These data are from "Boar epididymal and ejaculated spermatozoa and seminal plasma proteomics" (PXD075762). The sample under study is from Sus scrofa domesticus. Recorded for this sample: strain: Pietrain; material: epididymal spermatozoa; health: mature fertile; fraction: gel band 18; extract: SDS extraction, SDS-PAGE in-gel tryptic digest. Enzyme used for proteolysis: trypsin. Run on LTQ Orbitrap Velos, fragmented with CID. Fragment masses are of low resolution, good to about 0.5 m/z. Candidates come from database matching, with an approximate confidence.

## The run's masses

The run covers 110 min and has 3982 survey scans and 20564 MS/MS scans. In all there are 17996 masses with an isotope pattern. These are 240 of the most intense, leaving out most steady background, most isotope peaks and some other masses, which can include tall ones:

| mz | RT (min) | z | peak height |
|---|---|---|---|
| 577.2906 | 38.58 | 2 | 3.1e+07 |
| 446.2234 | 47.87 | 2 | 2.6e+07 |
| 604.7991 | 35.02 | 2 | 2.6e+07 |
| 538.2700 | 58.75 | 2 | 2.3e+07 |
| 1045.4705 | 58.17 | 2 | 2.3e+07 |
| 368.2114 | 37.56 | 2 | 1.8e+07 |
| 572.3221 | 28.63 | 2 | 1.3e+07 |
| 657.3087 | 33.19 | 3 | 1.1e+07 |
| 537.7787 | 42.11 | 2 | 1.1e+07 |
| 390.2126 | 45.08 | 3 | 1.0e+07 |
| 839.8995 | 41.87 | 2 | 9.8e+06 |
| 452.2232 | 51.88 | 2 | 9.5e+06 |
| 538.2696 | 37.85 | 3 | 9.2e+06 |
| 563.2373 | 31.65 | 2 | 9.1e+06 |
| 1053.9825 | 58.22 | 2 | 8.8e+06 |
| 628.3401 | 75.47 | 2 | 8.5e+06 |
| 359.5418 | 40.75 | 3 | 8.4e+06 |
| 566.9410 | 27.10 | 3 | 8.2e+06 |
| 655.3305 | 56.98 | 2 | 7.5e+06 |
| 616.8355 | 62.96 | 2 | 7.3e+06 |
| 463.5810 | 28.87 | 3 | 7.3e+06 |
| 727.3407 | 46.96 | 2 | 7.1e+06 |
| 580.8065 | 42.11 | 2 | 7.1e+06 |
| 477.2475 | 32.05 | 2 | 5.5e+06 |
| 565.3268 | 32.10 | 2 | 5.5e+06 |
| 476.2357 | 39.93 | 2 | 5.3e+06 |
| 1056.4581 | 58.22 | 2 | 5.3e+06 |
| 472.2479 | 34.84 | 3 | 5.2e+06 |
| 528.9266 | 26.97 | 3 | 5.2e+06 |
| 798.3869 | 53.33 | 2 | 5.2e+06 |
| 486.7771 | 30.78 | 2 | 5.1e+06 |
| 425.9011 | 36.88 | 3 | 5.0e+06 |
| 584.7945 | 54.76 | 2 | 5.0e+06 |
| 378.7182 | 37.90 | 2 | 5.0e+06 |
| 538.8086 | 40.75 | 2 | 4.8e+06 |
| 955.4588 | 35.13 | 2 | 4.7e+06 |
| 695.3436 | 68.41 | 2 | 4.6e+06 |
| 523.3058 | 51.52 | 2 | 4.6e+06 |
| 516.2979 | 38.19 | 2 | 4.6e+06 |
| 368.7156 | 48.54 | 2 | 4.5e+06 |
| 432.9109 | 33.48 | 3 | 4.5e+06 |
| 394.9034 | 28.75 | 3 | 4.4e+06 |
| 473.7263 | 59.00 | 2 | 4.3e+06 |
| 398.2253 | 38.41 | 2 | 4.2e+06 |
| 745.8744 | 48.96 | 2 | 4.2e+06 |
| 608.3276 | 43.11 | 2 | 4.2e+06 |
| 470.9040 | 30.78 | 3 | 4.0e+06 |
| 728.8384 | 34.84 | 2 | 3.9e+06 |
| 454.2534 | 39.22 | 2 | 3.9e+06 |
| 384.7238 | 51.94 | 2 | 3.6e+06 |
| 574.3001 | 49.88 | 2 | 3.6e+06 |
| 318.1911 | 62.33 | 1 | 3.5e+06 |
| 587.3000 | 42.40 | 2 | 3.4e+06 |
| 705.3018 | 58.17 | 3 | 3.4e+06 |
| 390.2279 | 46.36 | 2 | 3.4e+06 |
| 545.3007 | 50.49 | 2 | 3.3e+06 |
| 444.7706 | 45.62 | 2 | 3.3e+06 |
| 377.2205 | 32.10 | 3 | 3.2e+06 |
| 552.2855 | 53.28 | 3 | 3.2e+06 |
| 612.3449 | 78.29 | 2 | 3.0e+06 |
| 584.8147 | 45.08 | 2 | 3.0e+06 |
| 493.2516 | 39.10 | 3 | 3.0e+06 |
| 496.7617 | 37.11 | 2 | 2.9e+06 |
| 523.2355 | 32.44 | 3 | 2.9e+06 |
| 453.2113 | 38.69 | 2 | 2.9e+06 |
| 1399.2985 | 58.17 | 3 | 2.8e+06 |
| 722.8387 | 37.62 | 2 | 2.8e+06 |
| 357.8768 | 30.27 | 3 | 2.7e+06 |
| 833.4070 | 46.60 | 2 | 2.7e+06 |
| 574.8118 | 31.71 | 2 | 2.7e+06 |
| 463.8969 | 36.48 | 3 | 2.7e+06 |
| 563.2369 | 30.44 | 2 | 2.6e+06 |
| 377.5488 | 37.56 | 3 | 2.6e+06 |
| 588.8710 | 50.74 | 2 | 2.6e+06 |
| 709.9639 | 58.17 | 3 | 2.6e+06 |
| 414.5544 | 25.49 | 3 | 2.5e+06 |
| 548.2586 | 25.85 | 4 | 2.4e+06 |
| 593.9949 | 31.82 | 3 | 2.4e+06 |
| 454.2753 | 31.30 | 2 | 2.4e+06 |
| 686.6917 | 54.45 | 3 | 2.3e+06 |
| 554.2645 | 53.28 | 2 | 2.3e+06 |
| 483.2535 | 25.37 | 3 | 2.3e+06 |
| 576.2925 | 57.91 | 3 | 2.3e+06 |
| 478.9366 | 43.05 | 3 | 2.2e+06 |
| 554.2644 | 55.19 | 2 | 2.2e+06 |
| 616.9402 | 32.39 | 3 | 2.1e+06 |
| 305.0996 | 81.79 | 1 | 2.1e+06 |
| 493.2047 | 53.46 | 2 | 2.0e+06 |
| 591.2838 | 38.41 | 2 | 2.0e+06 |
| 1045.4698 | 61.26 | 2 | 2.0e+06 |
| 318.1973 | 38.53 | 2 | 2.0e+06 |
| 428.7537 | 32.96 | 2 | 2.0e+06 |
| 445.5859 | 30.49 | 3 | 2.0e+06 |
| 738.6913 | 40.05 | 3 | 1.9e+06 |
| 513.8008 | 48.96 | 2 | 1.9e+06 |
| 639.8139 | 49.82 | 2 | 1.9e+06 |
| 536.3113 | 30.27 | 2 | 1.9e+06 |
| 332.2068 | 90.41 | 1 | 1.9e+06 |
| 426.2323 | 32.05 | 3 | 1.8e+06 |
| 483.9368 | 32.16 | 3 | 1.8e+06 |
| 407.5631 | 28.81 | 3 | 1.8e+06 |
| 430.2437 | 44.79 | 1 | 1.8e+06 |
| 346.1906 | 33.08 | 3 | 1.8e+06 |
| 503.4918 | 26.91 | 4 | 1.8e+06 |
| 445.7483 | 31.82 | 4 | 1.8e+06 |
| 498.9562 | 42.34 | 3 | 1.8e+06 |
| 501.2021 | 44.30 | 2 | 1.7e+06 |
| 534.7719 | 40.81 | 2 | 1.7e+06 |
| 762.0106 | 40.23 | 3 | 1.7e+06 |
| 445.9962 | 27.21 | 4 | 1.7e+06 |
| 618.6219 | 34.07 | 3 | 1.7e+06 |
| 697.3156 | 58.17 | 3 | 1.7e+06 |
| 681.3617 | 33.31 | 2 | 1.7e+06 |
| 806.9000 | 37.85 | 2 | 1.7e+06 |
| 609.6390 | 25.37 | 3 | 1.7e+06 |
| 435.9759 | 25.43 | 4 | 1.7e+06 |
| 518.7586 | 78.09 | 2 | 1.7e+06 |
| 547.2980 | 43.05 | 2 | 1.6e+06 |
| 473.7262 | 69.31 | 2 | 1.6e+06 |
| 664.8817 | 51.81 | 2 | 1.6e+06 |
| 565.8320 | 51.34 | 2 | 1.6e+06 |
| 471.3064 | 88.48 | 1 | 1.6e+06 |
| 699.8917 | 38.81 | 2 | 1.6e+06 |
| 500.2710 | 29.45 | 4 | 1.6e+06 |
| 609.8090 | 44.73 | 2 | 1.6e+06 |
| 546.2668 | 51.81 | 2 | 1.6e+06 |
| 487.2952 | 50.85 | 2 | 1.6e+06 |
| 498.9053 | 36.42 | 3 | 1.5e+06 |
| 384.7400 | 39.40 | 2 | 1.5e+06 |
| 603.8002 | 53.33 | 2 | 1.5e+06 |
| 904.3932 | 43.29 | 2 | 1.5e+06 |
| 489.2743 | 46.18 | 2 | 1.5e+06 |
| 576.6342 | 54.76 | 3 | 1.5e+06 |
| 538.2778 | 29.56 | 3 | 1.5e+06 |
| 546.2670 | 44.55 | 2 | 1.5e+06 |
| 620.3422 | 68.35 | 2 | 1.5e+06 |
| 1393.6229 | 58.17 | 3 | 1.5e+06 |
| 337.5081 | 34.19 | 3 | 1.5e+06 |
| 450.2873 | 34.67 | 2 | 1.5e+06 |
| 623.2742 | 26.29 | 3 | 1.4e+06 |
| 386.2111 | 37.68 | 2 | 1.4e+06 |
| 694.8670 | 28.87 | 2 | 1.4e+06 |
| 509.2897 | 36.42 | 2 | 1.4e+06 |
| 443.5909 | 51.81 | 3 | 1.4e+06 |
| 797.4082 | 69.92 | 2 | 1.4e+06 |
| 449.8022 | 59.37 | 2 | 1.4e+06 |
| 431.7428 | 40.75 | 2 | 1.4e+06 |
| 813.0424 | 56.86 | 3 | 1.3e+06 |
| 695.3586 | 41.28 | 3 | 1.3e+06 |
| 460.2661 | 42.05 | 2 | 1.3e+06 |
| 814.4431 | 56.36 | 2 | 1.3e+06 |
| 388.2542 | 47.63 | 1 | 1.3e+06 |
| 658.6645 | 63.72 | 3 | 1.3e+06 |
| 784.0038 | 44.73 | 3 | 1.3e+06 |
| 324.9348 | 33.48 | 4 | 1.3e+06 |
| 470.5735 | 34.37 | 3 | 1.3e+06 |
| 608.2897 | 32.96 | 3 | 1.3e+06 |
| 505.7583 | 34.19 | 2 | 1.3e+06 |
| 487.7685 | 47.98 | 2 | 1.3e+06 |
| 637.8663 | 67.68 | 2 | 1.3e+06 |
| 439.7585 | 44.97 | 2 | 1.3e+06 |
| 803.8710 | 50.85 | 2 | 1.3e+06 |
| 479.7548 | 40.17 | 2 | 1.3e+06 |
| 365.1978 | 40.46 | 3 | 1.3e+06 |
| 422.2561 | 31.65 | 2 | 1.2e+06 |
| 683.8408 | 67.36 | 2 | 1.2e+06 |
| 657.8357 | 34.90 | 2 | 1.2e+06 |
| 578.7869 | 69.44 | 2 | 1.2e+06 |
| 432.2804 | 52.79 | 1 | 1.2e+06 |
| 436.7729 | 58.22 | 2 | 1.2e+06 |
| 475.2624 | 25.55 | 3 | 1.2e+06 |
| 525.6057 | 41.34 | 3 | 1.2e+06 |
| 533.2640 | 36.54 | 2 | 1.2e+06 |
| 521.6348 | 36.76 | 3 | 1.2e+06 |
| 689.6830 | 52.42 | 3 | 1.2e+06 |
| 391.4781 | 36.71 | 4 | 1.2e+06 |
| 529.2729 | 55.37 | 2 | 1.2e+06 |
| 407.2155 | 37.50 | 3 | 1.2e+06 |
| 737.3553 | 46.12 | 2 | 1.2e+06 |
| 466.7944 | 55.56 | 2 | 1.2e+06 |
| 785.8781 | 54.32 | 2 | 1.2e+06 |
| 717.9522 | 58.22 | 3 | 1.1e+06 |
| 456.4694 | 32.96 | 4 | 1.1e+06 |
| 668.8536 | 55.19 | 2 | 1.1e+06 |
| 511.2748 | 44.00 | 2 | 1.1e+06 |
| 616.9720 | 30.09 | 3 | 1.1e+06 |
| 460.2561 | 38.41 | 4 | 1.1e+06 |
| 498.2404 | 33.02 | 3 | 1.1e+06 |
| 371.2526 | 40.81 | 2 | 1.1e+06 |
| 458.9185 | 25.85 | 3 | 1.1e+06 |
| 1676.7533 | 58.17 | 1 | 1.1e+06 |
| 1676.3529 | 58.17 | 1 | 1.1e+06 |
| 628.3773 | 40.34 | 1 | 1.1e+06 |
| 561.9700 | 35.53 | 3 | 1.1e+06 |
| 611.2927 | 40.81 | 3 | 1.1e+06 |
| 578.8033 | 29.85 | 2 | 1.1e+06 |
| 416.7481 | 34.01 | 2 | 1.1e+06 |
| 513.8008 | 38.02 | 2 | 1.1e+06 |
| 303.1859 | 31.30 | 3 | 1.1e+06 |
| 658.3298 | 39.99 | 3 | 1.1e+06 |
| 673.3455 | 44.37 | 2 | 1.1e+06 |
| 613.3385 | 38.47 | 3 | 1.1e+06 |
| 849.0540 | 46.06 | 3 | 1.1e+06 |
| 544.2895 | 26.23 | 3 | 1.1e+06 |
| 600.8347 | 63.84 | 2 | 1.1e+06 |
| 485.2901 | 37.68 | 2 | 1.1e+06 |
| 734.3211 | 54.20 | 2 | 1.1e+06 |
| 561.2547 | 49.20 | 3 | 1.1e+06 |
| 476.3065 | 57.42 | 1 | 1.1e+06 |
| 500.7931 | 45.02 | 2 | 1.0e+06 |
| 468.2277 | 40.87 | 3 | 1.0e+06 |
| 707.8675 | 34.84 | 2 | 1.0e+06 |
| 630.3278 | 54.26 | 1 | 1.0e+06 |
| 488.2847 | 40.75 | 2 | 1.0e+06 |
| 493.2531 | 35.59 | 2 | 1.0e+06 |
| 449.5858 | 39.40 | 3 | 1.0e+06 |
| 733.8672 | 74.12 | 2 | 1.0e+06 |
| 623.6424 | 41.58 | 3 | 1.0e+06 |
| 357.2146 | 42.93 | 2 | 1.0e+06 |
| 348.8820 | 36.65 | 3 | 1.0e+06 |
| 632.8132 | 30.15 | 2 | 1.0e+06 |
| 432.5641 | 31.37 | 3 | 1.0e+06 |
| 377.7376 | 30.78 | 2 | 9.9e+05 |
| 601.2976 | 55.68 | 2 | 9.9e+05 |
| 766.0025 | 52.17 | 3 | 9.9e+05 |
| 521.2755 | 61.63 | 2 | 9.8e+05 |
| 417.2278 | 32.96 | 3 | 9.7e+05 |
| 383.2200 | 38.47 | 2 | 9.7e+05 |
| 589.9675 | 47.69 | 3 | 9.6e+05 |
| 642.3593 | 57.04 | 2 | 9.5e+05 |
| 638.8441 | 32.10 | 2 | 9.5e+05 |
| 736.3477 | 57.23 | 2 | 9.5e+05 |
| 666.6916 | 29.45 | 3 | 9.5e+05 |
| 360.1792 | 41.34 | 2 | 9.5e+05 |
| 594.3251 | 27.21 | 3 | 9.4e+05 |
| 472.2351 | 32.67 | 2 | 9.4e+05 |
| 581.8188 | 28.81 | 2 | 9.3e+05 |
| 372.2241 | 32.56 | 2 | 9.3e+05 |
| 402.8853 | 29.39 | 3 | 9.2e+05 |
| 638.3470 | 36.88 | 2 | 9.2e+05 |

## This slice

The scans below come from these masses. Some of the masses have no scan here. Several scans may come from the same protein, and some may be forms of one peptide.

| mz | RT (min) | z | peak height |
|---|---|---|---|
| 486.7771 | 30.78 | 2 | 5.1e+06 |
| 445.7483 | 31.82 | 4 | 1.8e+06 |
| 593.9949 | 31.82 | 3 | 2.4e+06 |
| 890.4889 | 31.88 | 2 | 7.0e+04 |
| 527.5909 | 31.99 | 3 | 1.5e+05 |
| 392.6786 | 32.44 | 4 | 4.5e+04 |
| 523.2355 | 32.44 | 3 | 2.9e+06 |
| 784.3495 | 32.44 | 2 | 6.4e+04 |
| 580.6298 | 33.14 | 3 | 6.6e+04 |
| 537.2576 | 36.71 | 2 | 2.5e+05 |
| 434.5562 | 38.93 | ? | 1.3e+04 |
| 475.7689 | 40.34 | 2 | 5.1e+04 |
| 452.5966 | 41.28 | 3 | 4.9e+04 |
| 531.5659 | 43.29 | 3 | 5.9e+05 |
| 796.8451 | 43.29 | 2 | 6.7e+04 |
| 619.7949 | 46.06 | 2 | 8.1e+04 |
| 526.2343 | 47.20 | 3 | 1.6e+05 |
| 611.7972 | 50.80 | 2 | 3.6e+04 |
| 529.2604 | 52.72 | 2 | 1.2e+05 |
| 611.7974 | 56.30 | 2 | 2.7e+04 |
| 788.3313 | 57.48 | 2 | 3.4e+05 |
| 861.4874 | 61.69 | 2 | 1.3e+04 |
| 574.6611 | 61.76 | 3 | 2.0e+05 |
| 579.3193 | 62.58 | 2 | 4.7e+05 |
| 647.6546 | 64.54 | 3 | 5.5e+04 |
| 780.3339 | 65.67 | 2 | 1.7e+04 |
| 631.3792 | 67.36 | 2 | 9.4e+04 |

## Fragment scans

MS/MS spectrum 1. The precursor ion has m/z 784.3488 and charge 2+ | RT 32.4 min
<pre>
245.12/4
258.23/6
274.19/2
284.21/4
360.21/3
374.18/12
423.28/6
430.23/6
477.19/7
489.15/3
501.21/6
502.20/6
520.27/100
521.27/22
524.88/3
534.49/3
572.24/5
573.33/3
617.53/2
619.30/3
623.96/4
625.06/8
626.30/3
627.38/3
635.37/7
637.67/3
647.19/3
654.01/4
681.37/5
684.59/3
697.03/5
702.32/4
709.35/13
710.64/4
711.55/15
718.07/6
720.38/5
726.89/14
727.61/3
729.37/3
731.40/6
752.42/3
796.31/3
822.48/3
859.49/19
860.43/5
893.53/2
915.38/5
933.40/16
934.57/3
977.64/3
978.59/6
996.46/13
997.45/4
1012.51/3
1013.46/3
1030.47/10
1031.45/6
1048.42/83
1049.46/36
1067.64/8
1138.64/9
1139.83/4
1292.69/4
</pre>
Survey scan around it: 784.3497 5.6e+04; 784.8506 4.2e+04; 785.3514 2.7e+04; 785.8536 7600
Likeliest peptide: DWQAAHSHDPFEK
Certainty: 99%
Protein: Amine oxidase (IL4I1, A0A8D0TQD1)
Ions assigned: y2-H2O (258.23) | a2 (274.19) | b2-H2O (284.21) | y3 (423.28) | b3 (430.23) | b4 (501.21) | y4 (520.27) | y4 iso1 (521.27) | b5 (572.24) | y5 (635.37) | a6 (681.37) | b6 (709.35) | b12++ (711.55) | y12++ (726.89) | b7 (796.31) | y7 (859.49) | y7 iso1 (860.43) | b8-H2O (915.38) | b8 (933.40) | b8 iso1 (934.57) | y8 (996.46) | y8 iso1 (997.45) | b9-H2O (1030.47) | b9 (1048.42) | b9 iso1 (1049.46) | y9 (1067.64) | y10 (1138.64) | y10 iso1 (1139.83) | b11 (1292.69)

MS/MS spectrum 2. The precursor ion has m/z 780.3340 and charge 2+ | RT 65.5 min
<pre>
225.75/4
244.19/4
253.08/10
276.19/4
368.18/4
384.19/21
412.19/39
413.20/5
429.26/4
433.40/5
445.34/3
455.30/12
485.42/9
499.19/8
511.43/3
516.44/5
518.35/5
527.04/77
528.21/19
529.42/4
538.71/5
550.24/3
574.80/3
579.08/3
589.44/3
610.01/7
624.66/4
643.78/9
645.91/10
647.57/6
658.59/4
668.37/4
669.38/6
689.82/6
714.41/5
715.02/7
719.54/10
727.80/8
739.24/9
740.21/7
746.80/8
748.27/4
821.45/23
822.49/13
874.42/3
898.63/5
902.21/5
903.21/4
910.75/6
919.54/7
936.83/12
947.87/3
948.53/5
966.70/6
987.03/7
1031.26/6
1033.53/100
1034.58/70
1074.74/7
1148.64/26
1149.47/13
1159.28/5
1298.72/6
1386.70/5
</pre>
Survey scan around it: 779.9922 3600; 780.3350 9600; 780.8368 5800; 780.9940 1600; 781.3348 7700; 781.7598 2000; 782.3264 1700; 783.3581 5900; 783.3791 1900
Likeliest peptide: C[+39.9949]MHDPDYEQLLR
Certainty: 75%
Next best: something unlisted (25%)
Protein: Amine oxidase (IL4I1, A0A8D0TQD1), if the peptide is right
Ions assigned: a3 (384.19) | b3 (412.19) | b3 iso1 (413.20) | a4 (499.19) | y4-H2O (511.43) | b4 (527.04) | b4 iso1 (528.21) | y9++ (574.80) | y10++ (643.78) | y5 (658.59) | b6 (739.24) | y6 (821.45) | y6 iso1 (822.49) | b7 (902.21) | y7-NH3 (919.54) | b8 (1031.26) | y8 (1033.53) | y8 iso1 (1034.58) | y9 (1148.64) | y9 iso1 (1149.47) | b9 (1159.28)

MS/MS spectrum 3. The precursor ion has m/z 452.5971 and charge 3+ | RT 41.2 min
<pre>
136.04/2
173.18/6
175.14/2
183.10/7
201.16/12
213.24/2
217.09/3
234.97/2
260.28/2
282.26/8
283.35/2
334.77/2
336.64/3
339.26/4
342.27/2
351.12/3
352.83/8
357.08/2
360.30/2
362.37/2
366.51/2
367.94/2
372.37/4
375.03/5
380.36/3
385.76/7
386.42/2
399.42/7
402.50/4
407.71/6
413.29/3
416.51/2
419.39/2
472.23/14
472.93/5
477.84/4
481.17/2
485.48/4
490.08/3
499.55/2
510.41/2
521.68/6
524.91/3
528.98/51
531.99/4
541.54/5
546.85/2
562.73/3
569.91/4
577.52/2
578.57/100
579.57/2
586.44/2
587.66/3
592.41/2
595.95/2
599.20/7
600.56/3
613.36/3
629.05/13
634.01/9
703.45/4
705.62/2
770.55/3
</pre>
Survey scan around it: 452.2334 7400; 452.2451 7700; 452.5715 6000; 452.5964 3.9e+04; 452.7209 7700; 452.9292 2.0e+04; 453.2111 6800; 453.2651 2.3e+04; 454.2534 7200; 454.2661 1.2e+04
Likeliest peptide: VTVLEAANRIGGR
Certainty: 99%
Protein: Amine oxidase (IL4I1, A0A8D0TQD1)
Ions assigned: a2 (173.18) | y1 (175.14) | b2 (201.16) | b4 (413.29) | y9++ (472.23) | y10++ (528.98) | y11++ (578.57) | b6 (613.36) | y12++ (629.05)

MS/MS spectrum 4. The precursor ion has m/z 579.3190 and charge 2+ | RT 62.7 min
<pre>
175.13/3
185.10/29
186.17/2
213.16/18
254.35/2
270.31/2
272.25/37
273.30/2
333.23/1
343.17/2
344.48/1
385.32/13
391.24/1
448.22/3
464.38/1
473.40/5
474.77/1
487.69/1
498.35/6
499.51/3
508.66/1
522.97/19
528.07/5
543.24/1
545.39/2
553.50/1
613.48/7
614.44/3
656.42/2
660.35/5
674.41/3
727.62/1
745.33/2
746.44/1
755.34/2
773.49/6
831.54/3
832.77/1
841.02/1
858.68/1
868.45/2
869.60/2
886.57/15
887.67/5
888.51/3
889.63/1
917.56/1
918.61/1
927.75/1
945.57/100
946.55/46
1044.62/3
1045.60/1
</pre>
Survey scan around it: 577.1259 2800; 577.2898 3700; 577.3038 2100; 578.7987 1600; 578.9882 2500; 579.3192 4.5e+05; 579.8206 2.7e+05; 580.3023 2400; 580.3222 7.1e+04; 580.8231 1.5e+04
Likeliest peptide: IVGGW[+31.9898]DLLPR
Certainty: 90%
Protein: Amine oxidase (IL4I1, A0A8D0TQD1)
Ions assigned: y1 (175.13) | a2 (185.10) | b2 (213.16) | b3 (270.31) | y2 (272.25) | y3 (385.32) | y8++ (473.40) | y4 (498.35) | y4 iso1 (499.51) | y9++ (522.97) | b5 (545.39) | y5 (613.48) | y5 iso1 (614.44) | b6 (660.35) | b7 (773.49) | y6 (831.54) | b8 (886.57) | b8 iso1 (887.67) | y8 (945.57) | y8 iso1 (946.55) | y9 (1044.62) | y9 iso1 (1045.60)

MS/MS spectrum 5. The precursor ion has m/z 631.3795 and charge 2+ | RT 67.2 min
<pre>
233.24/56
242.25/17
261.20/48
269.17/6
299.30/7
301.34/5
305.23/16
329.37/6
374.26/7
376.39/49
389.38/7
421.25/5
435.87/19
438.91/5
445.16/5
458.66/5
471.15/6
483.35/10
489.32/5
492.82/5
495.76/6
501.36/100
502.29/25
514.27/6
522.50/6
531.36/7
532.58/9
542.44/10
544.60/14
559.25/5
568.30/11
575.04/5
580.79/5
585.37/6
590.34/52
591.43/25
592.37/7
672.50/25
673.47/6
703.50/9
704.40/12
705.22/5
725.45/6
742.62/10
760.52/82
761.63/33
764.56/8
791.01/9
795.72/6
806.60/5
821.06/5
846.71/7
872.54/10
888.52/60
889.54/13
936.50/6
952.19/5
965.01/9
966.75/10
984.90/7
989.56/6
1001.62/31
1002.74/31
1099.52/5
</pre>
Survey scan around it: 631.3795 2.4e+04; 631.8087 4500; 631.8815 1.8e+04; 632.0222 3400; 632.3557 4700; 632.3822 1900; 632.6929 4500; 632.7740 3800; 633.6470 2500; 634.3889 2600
Likeliest peptide: LFLQGITLAGTK
Certainty: 99%
Protein: Profilin (LOC102159063, A0A4X1TIP0)
Ions assigned: a2 (233.24) | b2 (261.20) | y3 (305.23) | b3 (374.26) | y4 (376.39) | y9-H2O++ (435.87) | y5 (489.32) | y10++ (501.36) | b4 (502.29) | a5 (531.36) | b5-NH3 (542.44) | b5 (559.25) | y11++ (575.04) | y6 (590.34) | y6 iso1 (591.43) | b6 (672.50) | b6 iso1 (673.47) | y7 (703.50) | y8 (760.52) | y8 iso1 (761.63) | y9 (888.52) | y9 iso1 (889.54) | y10 (1001.62)

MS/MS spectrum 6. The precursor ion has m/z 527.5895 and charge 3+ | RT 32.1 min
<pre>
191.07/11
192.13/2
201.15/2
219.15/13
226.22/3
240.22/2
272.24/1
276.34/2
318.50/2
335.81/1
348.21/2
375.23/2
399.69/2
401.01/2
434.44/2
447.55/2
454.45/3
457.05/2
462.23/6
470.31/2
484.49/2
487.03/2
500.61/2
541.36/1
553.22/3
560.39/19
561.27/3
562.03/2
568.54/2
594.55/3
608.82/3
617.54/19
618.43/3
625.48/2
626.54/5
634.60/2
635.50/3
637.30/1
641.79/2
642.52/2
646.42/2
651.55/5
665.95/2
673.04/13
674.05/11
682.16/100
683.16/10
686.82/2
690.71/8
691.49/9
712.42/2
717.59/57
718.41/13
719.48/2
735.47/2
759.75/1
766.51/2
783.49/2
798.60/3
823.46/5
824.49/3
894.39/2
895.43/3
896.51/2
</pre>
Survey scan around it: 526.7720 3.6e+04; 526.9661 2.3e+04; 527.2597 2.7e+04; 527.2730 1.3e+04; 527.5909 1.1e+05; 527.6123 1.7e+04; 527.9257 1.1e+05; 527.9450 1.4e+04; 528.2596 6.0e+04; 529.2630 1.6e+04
Likeliest peptide: FAENPKAGDEFVEK
Certainty: 99%
Protein: Hydroxyacyl-coenzyme A dehydrogenase, mitochondrial (HADH, P00348)
Ions assigned: a2 (191.07) | b2 (219.15) | b3 (348.21) | y3 (375.23) | b4 (462.23) | y10++ (560.39) | y11++ (617.54) | y5 (651.55) | y12-H2O++ (673.04) | y12++ (682.16) | y13++ (717.59) | y6 (766.51) | y7 (823.46) | y7 iso1 (824.49) | y8 (894.39)

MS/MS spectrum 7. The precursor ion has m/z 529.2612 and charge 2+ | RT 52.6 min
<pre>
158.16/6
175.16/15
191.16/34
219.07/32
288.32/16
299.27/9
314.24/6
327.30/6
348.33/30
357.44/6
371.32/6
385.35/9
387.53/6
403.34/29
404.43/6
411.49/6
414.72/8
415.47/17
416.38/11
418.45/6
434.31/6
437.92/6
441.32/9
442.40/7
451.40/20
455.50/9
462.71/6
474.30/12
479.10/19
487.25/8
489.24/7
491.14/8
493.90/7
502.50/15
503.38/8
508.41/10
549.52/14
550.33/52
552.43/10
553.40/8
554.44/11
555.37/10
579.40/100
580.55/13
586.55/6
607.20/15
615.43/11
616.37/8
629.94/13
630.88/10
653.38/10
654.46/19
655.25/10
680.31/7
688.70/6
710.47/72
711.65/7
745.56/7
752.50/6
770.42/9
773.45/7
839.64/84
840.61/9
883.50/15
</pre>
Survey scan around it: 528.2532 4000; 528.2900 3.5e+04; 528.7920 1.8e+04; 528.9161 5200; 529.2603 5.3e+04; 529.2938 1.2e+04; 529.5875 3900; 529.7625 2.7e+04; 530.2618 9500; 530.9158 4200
Likeliest peptide: AFEMAGYIR
Certainty: 99%
Protein: Profilin (LOC102159063, A0A4X1TIP0)
Ions assigned: y1-NH3 (158.16) | y1 (175.16) | a2 (191.16) | b2 (219.07) | y2 (288.32) | b3 (348.33) | y3-NH3 (434.31) | y3 (451.40) | y8++ (493.90) | y4 (508.41) | b5 (550.33) | y5 (579.40) | y5 iso1 (580.55) | b6 (607.20) | y6 (710.47) | y6 iso1 (711.65) | b7-H2O (752.50) | b7 (770.42) | y7 (839.64) | y7 iso1 (840.61) | b8 (883.50)

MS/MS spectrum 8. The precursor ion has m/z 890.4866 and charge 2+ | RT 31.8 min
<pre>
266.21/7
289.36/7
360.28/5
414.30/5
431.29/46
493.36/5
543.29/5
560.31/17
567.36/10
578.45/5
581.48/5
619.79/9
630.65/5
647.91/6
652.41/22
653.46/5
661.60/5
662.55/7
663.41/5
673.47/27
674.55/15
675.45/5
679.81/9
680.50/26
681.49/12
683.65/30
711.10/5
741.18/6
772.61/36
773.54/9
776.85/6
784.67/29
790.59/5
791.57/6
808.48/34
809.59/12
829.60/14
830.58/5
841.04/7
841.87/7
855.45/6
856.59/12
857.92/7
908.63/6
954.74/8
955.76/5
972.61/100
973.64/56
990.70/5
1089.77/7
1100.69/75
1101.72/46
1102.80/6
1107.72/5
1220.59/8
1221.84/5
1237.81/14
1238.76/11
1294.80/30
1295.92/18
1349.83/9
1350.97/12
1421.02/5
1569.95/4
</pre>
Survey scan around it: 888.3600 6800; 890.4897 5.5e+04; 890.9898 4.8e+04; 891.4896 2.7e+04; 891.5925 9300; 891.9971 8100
Likeliest peptide: VLSDAGHKVTVLEAANR
Certainty: 99%
Protein: Amine oxidase (IL4I1, A0A8D0TQD1)
Ions assigned: y2 (289.36) | y3 (360.28) | y4-NH3 (414.30) | y4 (431.29) | y5 (560.31) | y11++ (619.79) | y12++ (647.91) | a7 (652.41) | y6 (673.47) | y6 iso1 (674.55) | b7 (680.50) | b7 iso1 (681.49) | y13++ (683.65) | y14++ (741.18) | y7 (772.61) | y7 iso1 (773.54) | y15++ (784.67) | b8-H2O (790.59) | b8-NH3 (791.57) | b8 (808.48) | b8 iso1 (809.59) | y16++ (841.04) | y8-H2O (855.45) | y8-NH3 (856.59) | y9-H2O (954.74) | y9-H2O iso1 (955.76) | y9 (972.61) | y9 iso1 (973.64) | b10-H2O (990.70) | b11-H2O (1089.77) | y10 (1100.69) | y10 iso1 (1101.72) | b11 (1107.72) | y11 (1237.81) | y11 iso1 (1238.76) | y12 (1294.80) | y12 iso1 (1295.92) | b13 (1349.83)

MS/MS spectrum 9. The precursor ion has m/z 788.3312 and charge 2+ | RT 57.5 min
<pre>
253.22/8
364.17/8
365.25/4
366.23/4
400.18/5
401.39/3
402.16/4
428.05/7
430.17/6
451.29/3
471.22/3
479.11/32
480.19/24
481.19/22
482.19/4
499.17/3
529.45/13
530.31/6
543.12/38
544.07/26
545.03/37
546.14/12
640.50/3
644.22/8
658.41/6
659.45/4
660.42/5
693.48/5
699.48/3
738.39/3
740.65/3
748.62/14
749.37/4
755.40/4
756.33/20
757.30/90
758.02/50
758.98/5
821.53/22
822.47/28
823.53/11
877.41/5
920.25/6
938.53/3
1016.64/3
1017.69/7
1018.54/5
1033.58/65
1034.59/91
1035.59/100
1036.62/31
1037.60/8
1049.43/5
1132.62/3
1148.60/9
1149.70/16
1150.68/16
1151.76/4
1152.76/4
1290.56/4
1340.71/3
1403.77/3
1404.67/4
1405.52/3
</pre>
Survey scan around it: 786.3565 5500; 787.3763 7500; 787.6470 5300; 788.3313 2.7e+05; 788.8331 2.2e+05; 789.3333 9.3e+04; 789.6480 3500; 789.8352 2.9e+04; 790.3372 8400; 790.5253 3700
Likeliest peptide: C[+39.9949]M[+15.9949]HDPDYEQLLR
Certainty: 40%
Next best: something unlisted (60%)
Protein: Amine oxidase (IL4I1, A0A8D0TQD1), if the peptide is right
Ions assigned: a3 (400.18) | b3 (428.05) | y4 (529.45) | y4 iso1 (530.31) | b4 (543.12) | y5-H2O (640.50) | y5 (658.41) | b6 (755.40) | y6 (821.53) | y8-NH3 (1016.64) | y8 (1033.58) | y9 (1148.60)

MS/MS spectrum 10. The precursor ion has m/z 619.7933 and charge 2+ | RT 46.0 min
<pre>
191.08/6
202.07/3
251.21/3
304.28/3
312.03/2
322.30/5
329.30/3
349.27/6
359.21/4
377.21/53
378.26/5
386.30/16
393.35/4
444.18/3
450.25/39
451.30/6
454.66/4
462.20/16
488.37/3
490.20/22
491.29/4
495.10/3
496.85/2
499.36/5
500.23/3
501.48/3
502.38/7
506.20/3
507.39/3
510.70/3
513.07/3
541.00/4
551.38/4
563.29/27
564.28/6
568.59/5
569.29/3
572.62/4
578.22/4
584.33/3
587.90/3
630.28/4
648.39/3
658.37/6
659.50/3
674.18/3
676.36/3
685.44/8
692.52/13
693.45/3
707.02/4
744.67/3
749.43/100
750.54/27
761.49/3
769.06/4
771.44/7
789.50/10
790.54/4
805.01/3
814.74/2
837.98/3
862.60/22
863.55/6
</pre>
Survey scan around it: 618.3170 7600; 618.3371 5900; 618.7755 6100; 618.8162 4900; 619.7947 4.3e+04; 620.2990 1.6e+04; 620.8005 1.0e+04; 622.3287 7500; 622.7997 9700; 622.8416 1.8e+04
Likeliest peptide: TGW[+31.9898]IGELGAM[+15.9949]R
Certainty: 85%
Next best: something unlisted (15%)
Protein: Amine oxidase (IL4I1, A0A8D0TQD1)
Ions assigned: y2-H2O (304.28) | y2 (322.30) | a3 (349.27) | b3-H2O (359.21) | b3 (377.21) | b3 iso1 (378.26) | y3 (393.35) | y4 (450.25) | y4 iso1 (451.30) | a4 (462.20) | b4 (490.20) | b4 iso1 (491.29) | y5 (563.29) | y5 iso1 (564.28) | b6-H2O (658.37) | b6-H2O iso1 (659.50) | b6 (676.36) | y6 (692.52) | y6 iso1 (693.45) | y7 (749.43) | y7 iso1 (750.54) | b7-H2O (771.44) | b7 (789.50) | b7 iso1 (790.54) | y8 (862.60) | y8 iso1 (863.55)

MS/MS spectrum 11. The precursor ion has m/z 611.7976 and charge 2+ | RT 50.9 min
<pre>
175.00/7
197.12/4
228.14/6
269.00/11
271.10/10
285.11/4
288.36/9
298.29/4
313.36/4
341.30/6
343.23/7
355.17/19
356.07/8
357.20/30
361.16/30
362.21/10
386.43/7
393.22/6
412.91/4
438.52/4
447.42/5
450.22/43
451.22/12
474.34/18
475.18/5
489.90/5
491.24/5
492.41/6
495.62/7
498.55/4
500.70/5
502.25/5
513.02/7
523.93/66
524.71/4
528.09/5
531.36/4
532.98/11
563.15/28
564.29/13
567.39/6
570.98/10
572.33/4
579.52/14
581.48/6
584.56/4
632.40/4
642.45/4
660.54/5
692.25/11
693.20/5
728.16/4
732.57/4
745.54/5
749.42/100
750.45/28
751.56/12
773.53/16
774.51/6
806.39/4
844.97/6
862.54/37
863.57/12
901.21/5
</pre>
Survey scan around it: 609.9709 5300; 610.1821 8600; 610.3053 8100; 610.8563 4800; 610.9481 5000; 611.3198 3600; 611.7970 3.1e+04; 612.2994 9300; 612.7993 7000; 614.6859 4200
Relative to scan 10, the neutral mass is about 15.99 Da lighter. The peaks in common include scan 10's y3, y4, y5, y6, y7 and y8. Shifted by that mass: that scan's b3 to 361.16, b4 to 474.34, b7 to 773.53.
Likeliest peptide: TGW[+15.9949]IGELGAM[+15.9949]R
Certainty: 70%
Next best: something unlisted (30%)
Protein: Amine oxidase (IL4I1, A0A8D0TQD1), if the peptide is right
Ions assigned: b3-H2O (343.23) | b3 (361.16) | b3 iso1 (362.21) | y3 (393.22) | y4 (450.22) | y4 iso1 (451.22) | b4 (474.34) | b4 iso1 (475.18) | y9-H2O++ (523.93) | b5 (531.36) | y9++ (532.98) | y5 (563.15) | y5 iso1 (564.29) | b6-H2O (642.45) | y6 (692.25) | y6 iso1 (693.20) | y7 (749.42) | y7 iso1 (750.45) | b7 (773.53) | b7 iso1 (774.51) | y8 (862.54) | y8 iso1 (863.57)

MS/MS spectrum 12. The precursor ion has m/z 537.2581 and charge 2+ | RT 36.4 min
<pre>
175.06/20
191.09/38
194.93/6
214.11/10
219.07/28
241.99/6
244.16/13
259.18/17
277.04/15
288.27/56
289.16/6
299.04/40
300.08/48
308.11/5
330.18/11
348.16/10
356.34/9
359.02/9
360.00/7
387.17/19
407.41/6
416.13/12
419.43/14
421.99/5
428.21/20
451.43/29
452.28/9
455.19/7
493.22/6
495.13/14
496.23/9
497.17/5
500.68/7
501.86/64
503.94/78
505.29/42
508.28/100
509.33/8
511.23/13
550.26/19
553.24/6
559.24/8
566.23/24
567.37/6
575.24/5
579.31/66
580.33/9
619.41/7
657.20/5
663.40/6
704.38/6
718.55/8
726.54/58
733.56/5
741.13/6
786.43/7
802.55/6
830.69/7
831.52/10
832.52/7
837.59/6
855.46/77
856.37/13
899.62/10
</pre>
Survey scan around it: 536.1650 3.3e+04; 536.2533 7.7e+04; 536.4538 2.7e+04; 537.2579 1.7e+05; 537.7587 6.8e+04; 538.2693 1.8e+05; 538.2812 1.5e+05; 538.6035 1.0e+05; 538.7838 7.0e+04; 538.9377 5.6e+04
Compared with scan 7, this peptide measures about 15.99 Da heavier. Shared peaks include that scan's b2, b3, y1, y2, y3, y4 and y5. Shifted by that mass: that scan's b5 to 566.23, b7 to 786.43, b8 to 899.62, y6 to 726.54, y7 to 855.46.
Likeliest peptide: AFEM[+15.9949]AGYIR
Certainty: 99%
Protein: Profilin (LOC102159063, A0A4X1TIP0)
Ions assigned: y1 (175.06) | a2 (191.09) | b2 (219.07) | y2 (288.27) | b3-H2O (330.18) | b3 (348.16) | y7++ (428.21) | y3 (451.43) | y3 iso1 (452.28) | b4 (495.13) | y8++ (501.86) | y4 (508.28) | y4 iso1 (509.33) | b5 (566.23) | b5 iso1 (567.37) | y5 (579.31) | y5 iso1 (580.33) | y6 (726.54) | b7 (786.43) | y7 (855.46) | y7 iso1 (856.37) | b8 (899.62)

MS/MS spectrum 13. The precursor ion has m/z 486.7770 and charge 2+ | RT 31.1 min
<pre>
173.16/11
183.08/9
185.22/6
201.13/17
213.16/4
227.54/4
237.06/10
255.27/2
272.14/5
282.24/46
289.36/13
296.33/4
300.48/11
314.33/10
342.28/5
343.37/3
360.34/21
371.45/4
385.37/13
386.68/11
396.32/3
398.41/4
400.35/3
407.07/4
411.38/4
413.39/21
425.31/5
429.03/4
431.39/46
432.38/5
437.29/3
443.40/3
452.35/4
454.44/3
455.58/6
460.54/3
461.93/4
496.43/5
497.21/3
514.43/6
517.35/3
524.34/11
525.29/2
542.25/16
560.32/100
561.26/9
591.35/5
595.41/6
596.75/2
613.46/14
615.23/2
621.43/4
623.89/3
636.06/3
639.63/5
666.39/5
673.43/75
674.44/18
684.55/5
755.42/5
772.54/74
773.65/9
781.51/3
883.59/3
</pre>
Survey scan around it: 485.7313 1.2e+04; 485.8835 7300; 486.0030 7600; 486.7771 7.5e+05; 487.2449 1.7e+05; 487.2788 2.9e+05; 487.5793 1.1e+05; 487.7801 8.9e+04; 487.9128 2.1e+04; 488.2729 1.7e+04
Compared with scan 3, this peptide measures about 383.23 Da lighter. Shared peaks include scan 3's b2, b4 and b6. Shifted by that mass, divided by the ion's charge: scan 3's y11++ to 386.68 (y7++ here).
Likeliest peptide: VTVLEAANR
Certainty: 99%
Protein: Amine oxidase (IL4I1, A0A8D0TQD1)
Ions assigned: a2 (173.16) | b2-H2O (183.08) | b2 (201.13) | b3-H2O (282.24) | y2 (289.36) | b3 (300.48) | y3-H2O (342.28) | y3 (360.34) | a4 (385.37) | y7++ (386.68) | b4 (413.39) | y4 (431.39) | y4 iso1 (432.38) | b5-H2O (524.34) | b5-H2O iso1 (525.29) | b5 or y5-H2O (542.25) | y5 (560.32) | y5 iso1 (561.26) | b6-H2O (595.41) | b6 (613.46) | b7-H2O (666.39) | y6 (673.43) | y6 iso1 (674.44) | b7 (684.55) | y7 (772.54) | y7 iso1 (773.65) | b8-NH3 (781.51)

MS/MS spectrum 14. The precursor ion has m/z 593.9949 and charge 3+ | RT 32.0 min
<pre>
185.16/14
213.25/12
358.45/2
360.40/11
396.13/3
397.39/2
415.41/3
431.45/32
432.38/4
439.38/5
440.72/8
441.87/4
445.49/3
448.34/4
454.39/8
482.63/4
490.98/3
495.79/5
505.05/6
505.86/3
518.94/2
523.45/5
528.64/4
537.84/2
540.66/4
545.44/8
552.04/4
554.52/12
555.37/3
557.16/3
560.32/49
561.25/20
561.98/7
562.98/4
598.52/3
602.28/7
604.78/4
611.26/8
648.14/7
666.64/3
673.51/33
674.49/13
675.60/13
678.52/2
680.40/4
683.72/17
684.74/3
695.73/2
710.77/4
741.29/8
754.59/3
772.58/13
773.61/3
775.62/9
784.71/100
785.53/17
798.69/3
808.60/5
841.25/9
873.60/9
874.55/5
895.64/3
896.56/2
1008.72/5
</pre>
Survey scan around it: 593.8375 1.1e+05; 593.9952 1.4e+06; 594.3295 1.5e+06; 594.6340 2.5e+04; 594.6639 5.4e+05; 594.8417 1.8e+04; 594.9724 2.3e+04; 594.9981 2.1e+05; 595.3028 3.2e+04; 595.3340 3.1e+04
Same neutral mass as scan 8, in a different charge state and at about the same time. The peaks in common include scan 8's y4, y5, y6, y7, y12++, y13++, y15++ and y16++.
Likeliest peptide: VLSDAGHKVTVLEAANR
Certainty: 99%
Protein: Amine oxidase (IL4I1, A0A8D0TQD1)
Ions assigned: b2 (213.25) | y3 (360.40) | b4-H2O (397.39) | b4 (415.41) | y4 (431.45) | y4 iso1 (432.38) | b9++ (454.39) | b10++ (505.05) | b11++ (554.52) | y5 (560.32) | y5 iso1 (561.25) | b12++ (611.26) | y12++ (648.14) | y6 (673.51) | y6 iso1 (674.49) | b13++ (675.60) | b7 (680.40) | y13++ (683.72) | y7-H2O (754.59) | y7 (772.58) | y7 iso1 (773.61) | y15-H2O++ (775.62) | y15++ (784.71) | b8 (808.60) | y16++ (841.25) | y8 (873.60) | y8 iso1 (874.55) | b10 (1008.72)

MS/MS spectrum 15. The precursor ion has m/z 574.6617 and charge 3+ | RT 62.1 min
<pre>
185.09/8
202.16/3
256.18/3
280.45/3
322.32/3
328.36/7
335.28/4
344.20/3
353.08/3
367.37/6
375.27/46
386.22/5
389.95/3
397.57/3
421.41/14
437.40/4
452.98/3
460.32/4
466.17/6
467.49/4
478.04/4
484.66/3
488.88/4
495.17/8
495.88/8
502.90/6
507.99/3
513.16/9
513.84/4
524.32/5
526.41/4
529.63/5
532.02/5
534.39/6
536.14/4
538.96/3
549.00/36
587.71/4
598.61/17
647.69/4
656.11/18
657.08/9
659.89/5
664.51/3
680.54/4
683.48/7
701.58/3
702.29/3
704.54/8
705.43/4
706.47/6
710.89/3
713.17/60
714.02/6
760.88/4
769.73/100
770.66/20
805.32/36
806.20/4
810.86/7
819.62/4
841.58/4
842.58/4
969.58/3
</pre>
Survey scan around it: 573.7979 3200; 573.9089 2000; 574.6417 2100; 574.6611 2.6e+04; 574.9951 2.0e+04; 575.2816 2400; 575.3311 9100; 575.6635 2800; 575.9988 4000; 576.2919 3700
Likeliest peptide: LALNDVAALHGPIVYR
Certainty: 99%
Protein: Amine oxidase (IL4I1, A0A8D0TQD1)
Ions assigned: b2 (185.09) | y7++ (421.41) | y3 (437.40) | y9++ (513.16) | y10++ (549.00) | y11++ (598.61) | y12++ (656.11) | y13++ (713.17) | y14++ (769.73) | y15++ (805.32) | y7 (841.58)

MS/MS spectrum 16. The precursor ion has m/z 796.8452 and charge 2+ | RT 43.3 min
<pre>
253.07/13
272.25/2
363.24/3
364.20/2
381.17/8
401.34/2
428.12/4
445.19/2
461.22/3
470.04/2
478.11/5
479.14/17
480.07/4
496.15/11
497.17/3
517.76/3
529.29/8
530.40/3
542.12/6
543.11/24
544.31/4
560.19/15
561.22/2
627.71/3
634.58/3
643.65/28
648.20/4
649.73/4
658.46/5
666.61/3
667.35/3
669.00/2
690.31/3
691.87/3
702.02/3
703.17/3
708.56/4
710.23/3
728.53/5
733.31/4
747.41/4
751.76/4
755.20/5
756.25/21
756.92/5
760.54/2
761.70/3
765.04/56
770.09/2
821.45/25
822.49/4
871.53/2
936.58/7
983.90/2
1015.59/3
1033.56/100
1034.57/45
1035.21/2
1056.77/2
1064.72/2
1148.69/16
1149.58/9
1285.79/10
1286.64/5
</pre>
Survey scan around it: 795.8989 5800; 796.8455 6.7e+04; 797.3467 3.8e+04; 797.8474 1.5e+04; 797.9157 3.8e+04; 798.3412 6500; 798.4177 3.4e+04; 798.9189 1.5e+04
Likeliest peptide: C[+57.0215]M[+15.9949]HDPDYEQLLR
Certainty: 99%
Protein: Amine oxidase (IL4I1, A0A8D0TQD1)
Ions assigned: y3 (401.34) | b3 (445.19) | y4 (529.29) | y4 iso1 (530.40) | b4-H2O (542.12) | b4 (560.19) | b4 iso1 (561.22) | y10++ (643.65) | y5 (658.46) | y6 (821.45) | y6 iso1 (822.49) | y7 (936.58) | y8-H2O (1015.59) | y8 (1033.56) | y8 iso1 (1034.57) | y9 (1148.69) | y9 iso1 (1149.58) | y10 (1285.79) | y10 iso1 (1286.64)

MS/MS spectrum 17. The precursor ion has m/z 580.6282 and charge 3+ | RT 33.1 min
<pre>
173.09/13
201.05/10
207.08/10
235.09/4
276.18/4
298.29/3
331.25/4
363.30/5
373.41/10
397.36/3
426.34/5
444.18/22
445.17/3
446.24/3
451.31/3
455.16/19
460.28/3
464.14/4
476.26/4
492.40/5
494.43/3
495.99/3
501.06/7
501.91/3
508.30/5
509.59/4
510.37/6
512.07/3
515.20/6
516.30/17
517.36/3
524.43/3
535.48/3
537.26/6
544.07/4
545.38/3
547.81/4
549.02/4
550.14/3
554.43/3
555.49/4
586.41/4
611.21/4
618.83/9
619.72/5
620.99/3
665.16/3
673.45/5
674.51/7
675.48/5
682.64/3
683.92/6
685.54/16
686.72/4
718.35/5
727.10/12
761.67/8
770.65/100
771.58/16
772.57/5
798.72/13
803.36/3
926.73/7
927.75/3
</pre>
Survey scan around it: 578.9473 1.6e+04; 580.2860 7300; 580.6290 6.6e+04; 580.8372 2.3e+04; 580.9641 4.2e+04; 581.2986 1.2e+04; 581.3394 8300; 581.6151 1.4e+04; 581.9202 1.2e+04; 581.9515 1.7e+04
Likeliest peptide: SLSSEPHMVVTAQPTR
Certainty: 95%
Protein: Actin like 9 (ACTL9, A0A4X1VLN3)
Ions assigned: a2 (173.09) | b2 (201.05) | y2 (276.18) | y3 (373.41) | y11++ (618.83) | y6 (673.45) | y13++ (727.10) | y14-H2O++ (761.67) | y14++ (770.65)

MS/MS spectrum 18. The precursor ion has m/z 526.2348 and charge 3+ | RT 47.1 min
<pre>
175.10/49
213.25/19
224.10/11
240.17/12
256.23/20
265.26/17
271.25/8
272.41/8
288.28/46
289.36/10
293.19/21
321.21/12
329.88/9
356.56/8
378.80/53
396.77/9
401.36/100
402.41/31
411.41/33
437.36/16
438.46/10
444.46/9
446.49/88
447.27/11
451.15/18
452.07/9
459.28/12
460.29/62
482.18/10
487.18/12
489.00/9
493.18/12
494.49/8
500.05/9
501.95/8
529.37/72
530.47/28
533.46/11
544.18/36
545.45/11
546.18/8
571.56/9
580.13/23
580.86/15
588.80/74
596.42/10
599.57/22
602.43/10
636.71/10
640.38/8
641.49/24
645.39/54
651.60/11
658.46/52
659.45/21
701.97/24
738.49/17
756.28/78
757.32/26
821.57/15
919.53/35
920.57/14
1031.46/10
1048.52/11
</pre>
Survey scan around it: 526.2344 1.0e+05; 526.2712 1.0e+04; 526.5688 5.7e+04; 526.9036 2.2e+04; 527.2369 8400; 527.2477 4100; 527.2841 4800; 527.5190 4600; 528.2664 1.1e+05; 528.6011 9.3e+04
Compared with scan 16, the neutral mass is about 15.99 Da lighter. The peaks in common include scan 16's y3, y4, y5 and y6. Moved by the same mass: scan 16's b4 to 544.18.
Likeliest peptide: C[+57.0215]MHDPDYEQLLR
Certainty: 99%
Protein: Amine oxidase (IL4I1, A0A8D0TQD1)
Ions assigned: y1 (175.10) | y4++ (265.26) | y2-NH3 (271.25) | y2 (288.28) | b5++ (321.21) | y5++ (329.88) | b6++ (378.80) | y3 (401.36) | y3 iso1 (402.41) | y6++ (411.41) | b7++ (460.29) | y4 (529.37) | y4 iso1 (530.47) | b4 (544.18) | b9++ (588.80) | b10++ (645.39) | y5 (658.46) | y5 iso1 (659.45) | b11++ (701.97) | b6 (756.28) | b6 iso1 (757.32) | y6 (821.57) | b8 (1048.52)

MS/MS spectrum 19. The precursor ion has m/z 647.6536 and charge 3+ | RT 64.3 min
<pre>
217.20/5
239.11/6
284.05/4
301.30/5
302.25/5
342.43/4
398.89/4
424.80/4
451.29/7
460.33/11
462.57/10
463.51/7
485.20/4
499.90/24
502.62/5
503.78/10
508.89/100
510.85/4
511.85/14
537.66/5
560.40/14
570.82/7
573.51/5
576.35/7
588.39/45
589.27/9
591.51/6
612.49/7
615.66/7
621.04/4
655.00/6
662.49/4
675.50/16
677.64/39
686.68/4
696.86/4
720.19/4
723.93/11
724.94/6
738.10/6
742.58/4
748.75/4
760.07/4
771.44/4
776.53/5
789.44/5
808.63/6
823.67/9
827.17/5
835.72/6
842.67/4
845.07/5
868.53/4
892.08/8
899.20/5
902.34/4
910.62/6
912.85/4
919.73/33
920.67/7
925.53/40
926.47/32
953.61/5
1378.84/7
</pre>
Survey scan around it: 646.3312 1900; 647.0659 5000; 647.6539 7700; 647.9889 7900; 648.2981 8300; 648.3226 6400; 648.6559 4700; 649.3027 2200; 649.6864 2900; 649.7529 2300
Likeliest peptide: DHPLLFSDPPFSPTTNR
Certainty: 99%
Protein: Actin like 9 (ACTL9, A0A4X1VLN3)
Ions assigned: y8++ (460.33) | y9-H2O++ (499.90) | y9++ (508.89) | b9++ (511.85) | b10++ (560.40) | b5 (576.35) | y5 (588.39) | y5 iso1 (589.27) | y6 (675.50) | b12++ (677.64) | b14++ (776.53) | b15++ (827.17) | y15++ (845.07) | y8 (919.73) | y8 iso1 (920.67) | b8 (925.53)

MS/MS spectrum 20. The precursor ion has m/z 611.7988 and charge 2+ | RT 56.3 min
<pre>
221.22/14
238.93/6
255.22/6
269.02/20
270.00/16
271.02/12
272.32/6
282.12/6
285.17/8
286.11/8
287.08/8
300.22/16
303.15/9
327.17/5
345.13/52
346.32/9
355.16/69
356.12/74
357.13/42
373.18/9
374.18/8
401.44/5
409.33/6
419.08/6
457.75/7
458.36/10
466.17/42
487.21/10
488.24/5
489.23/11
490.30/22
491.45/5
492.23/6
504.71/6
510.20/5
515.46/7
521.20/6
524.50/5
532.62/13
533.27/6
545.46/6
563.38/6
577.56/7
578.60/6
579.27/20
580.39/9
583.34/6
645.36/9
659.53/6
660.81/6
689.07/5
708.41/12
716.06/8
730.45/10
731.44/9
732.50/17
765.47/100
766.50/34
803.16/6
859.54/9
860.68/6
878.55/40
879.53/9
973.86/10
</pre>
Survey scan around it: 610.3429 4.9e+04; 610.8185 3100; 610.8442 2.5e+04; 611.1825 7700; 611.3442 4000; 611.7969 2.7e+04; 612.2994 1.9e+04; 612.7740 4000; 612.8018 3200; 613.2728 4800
Likeliest peptide: TGWIGELGAM[+31.9898]R
Certainty: 85%
Next best: something unlisted (15%)
Protein: Amine oxidase (IL4I1, A0A8D0TQD1)
Ions assigned: b3-H2O (327.17) | b3 (345.13) | y6++ (355.16) | y3 (409.33) | b4 (458.36) | y4 (466.17) | b5 (515.46) | y5 (579.27) | y5 iso1 (580.39) | y6 (708.41) | y7 (765.47) | y7 iso1 (766.50) | y8 (878.55) | y8 iso1 (879.53)

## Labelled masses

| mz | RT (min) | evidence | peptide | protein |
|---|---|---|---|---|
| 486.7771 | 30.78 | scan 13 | VTVLEAANR | IL4I1 |
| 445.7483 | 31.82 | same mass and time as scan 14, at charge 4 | VLSDAGHKVTVLEAANR | IL4I1 |
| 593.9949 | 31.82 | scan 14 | VLSDAGHKVTVLEAANR | IL4I1 |
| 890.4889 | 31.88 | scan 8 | VLSDAGHKVTVLEAANR | IL4I1 |
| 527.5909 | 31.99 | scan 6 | FAENPKAGDEFVEK | HADH |
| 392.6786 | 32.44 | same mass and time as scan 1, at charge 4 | DWQAAHSHDPFEK | IL4I1 |
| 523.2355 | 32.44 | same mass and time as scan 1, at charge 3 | DWQAAHSHDPFEK | IL4I1 |
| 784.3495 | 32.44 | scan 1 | DWQAAHSHDPFEK | IL4I1 |
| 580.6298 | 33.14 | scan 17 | SLSSEPHMVVTAQPTR | ACTL9 |
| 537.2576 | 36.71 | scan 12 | AFEM[+15.9949]AGYIR | Profilin (A0A4X1TIP0) |
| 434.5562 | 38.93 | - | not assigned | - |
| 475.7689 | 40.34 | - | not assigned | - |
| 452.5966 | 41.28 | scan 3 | VTVLEAANRIGGR | IL4I1 |
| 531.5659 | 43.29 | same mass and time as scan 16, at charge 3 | C[+57.0215]M[+15.9949]HDPDYEQLLR | IL4I1 |
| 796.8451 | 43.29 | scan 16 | C[+57.0215]M[+15.9949]HDPDYEQLLR | IL4I1 |
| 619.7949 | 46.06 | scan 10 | TGW[+31.9898]IGELGAM[+15.9949]R | IL4I1 |
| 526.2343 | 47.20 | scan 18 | C[+57.0215]MHDPDYEQLLR | IL4I1 |
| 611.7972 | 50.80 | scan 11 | TGW[+15.9949]IGELGAM[+15.9949]R (uncertain) | IL4I1, if the peptide is right |
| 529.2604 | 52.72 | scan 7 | AFEMAGYIR | Profilin (A0A4X1TIP0) |
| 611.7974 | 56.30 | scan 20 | TGWIGELGAM[+31.9898]R | IL4I1 |
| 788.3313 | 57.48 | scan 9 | C[+39.9949]M[+15.9949]HDPDYEQLLR (only a guess) | IL4I1, if the peptide is right |
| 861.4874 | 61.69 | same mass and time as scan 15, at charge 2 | LALNDVAALHGPIVYR | IL4I1 |
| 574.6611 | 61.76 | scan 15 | LALNDVAALHGPIVYR | IL4I1 |
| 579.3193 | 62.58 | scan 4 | IVGGW[+31.9898]DLLPR | IL4I1 |
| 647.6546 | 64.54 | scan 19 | DHPLLFSDPPFSPTTNR | ACTL9 |
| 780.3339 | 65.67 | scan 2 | C[+39.9949]MHDPDYEQLLR (uncertain) | IL4I1, if the peptide is right |
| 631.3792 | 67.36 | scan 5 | LFLQGITLAGTK | Profilin (A0A4X1TIP0) |

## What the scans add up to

- Scans 1, 3, 4, 8, 10, 13, 14, 15, 16, 18 and 20: 8 peptides of Amine oxidase (IL4I1, A0A8D0TQD1). These scans cover residues 32-56, 86-106, 115-125, 271-280 and 427-442 of its 578 residues. Scans 2, 9 and 11 may belong here too.
- Scans 5, 7 and 12: 2 peptides of Profilin (LOC102159063, A0A4X1TIP0). These scans cover residues 67-78 and 135-143 of its 153 residues.
- Scans 17 and 19: 2 peptides of Actin like 9 (ACTL9, A0A4X1VLN3). These scans cover residues 143-159 and 361-376 of its 416 residues.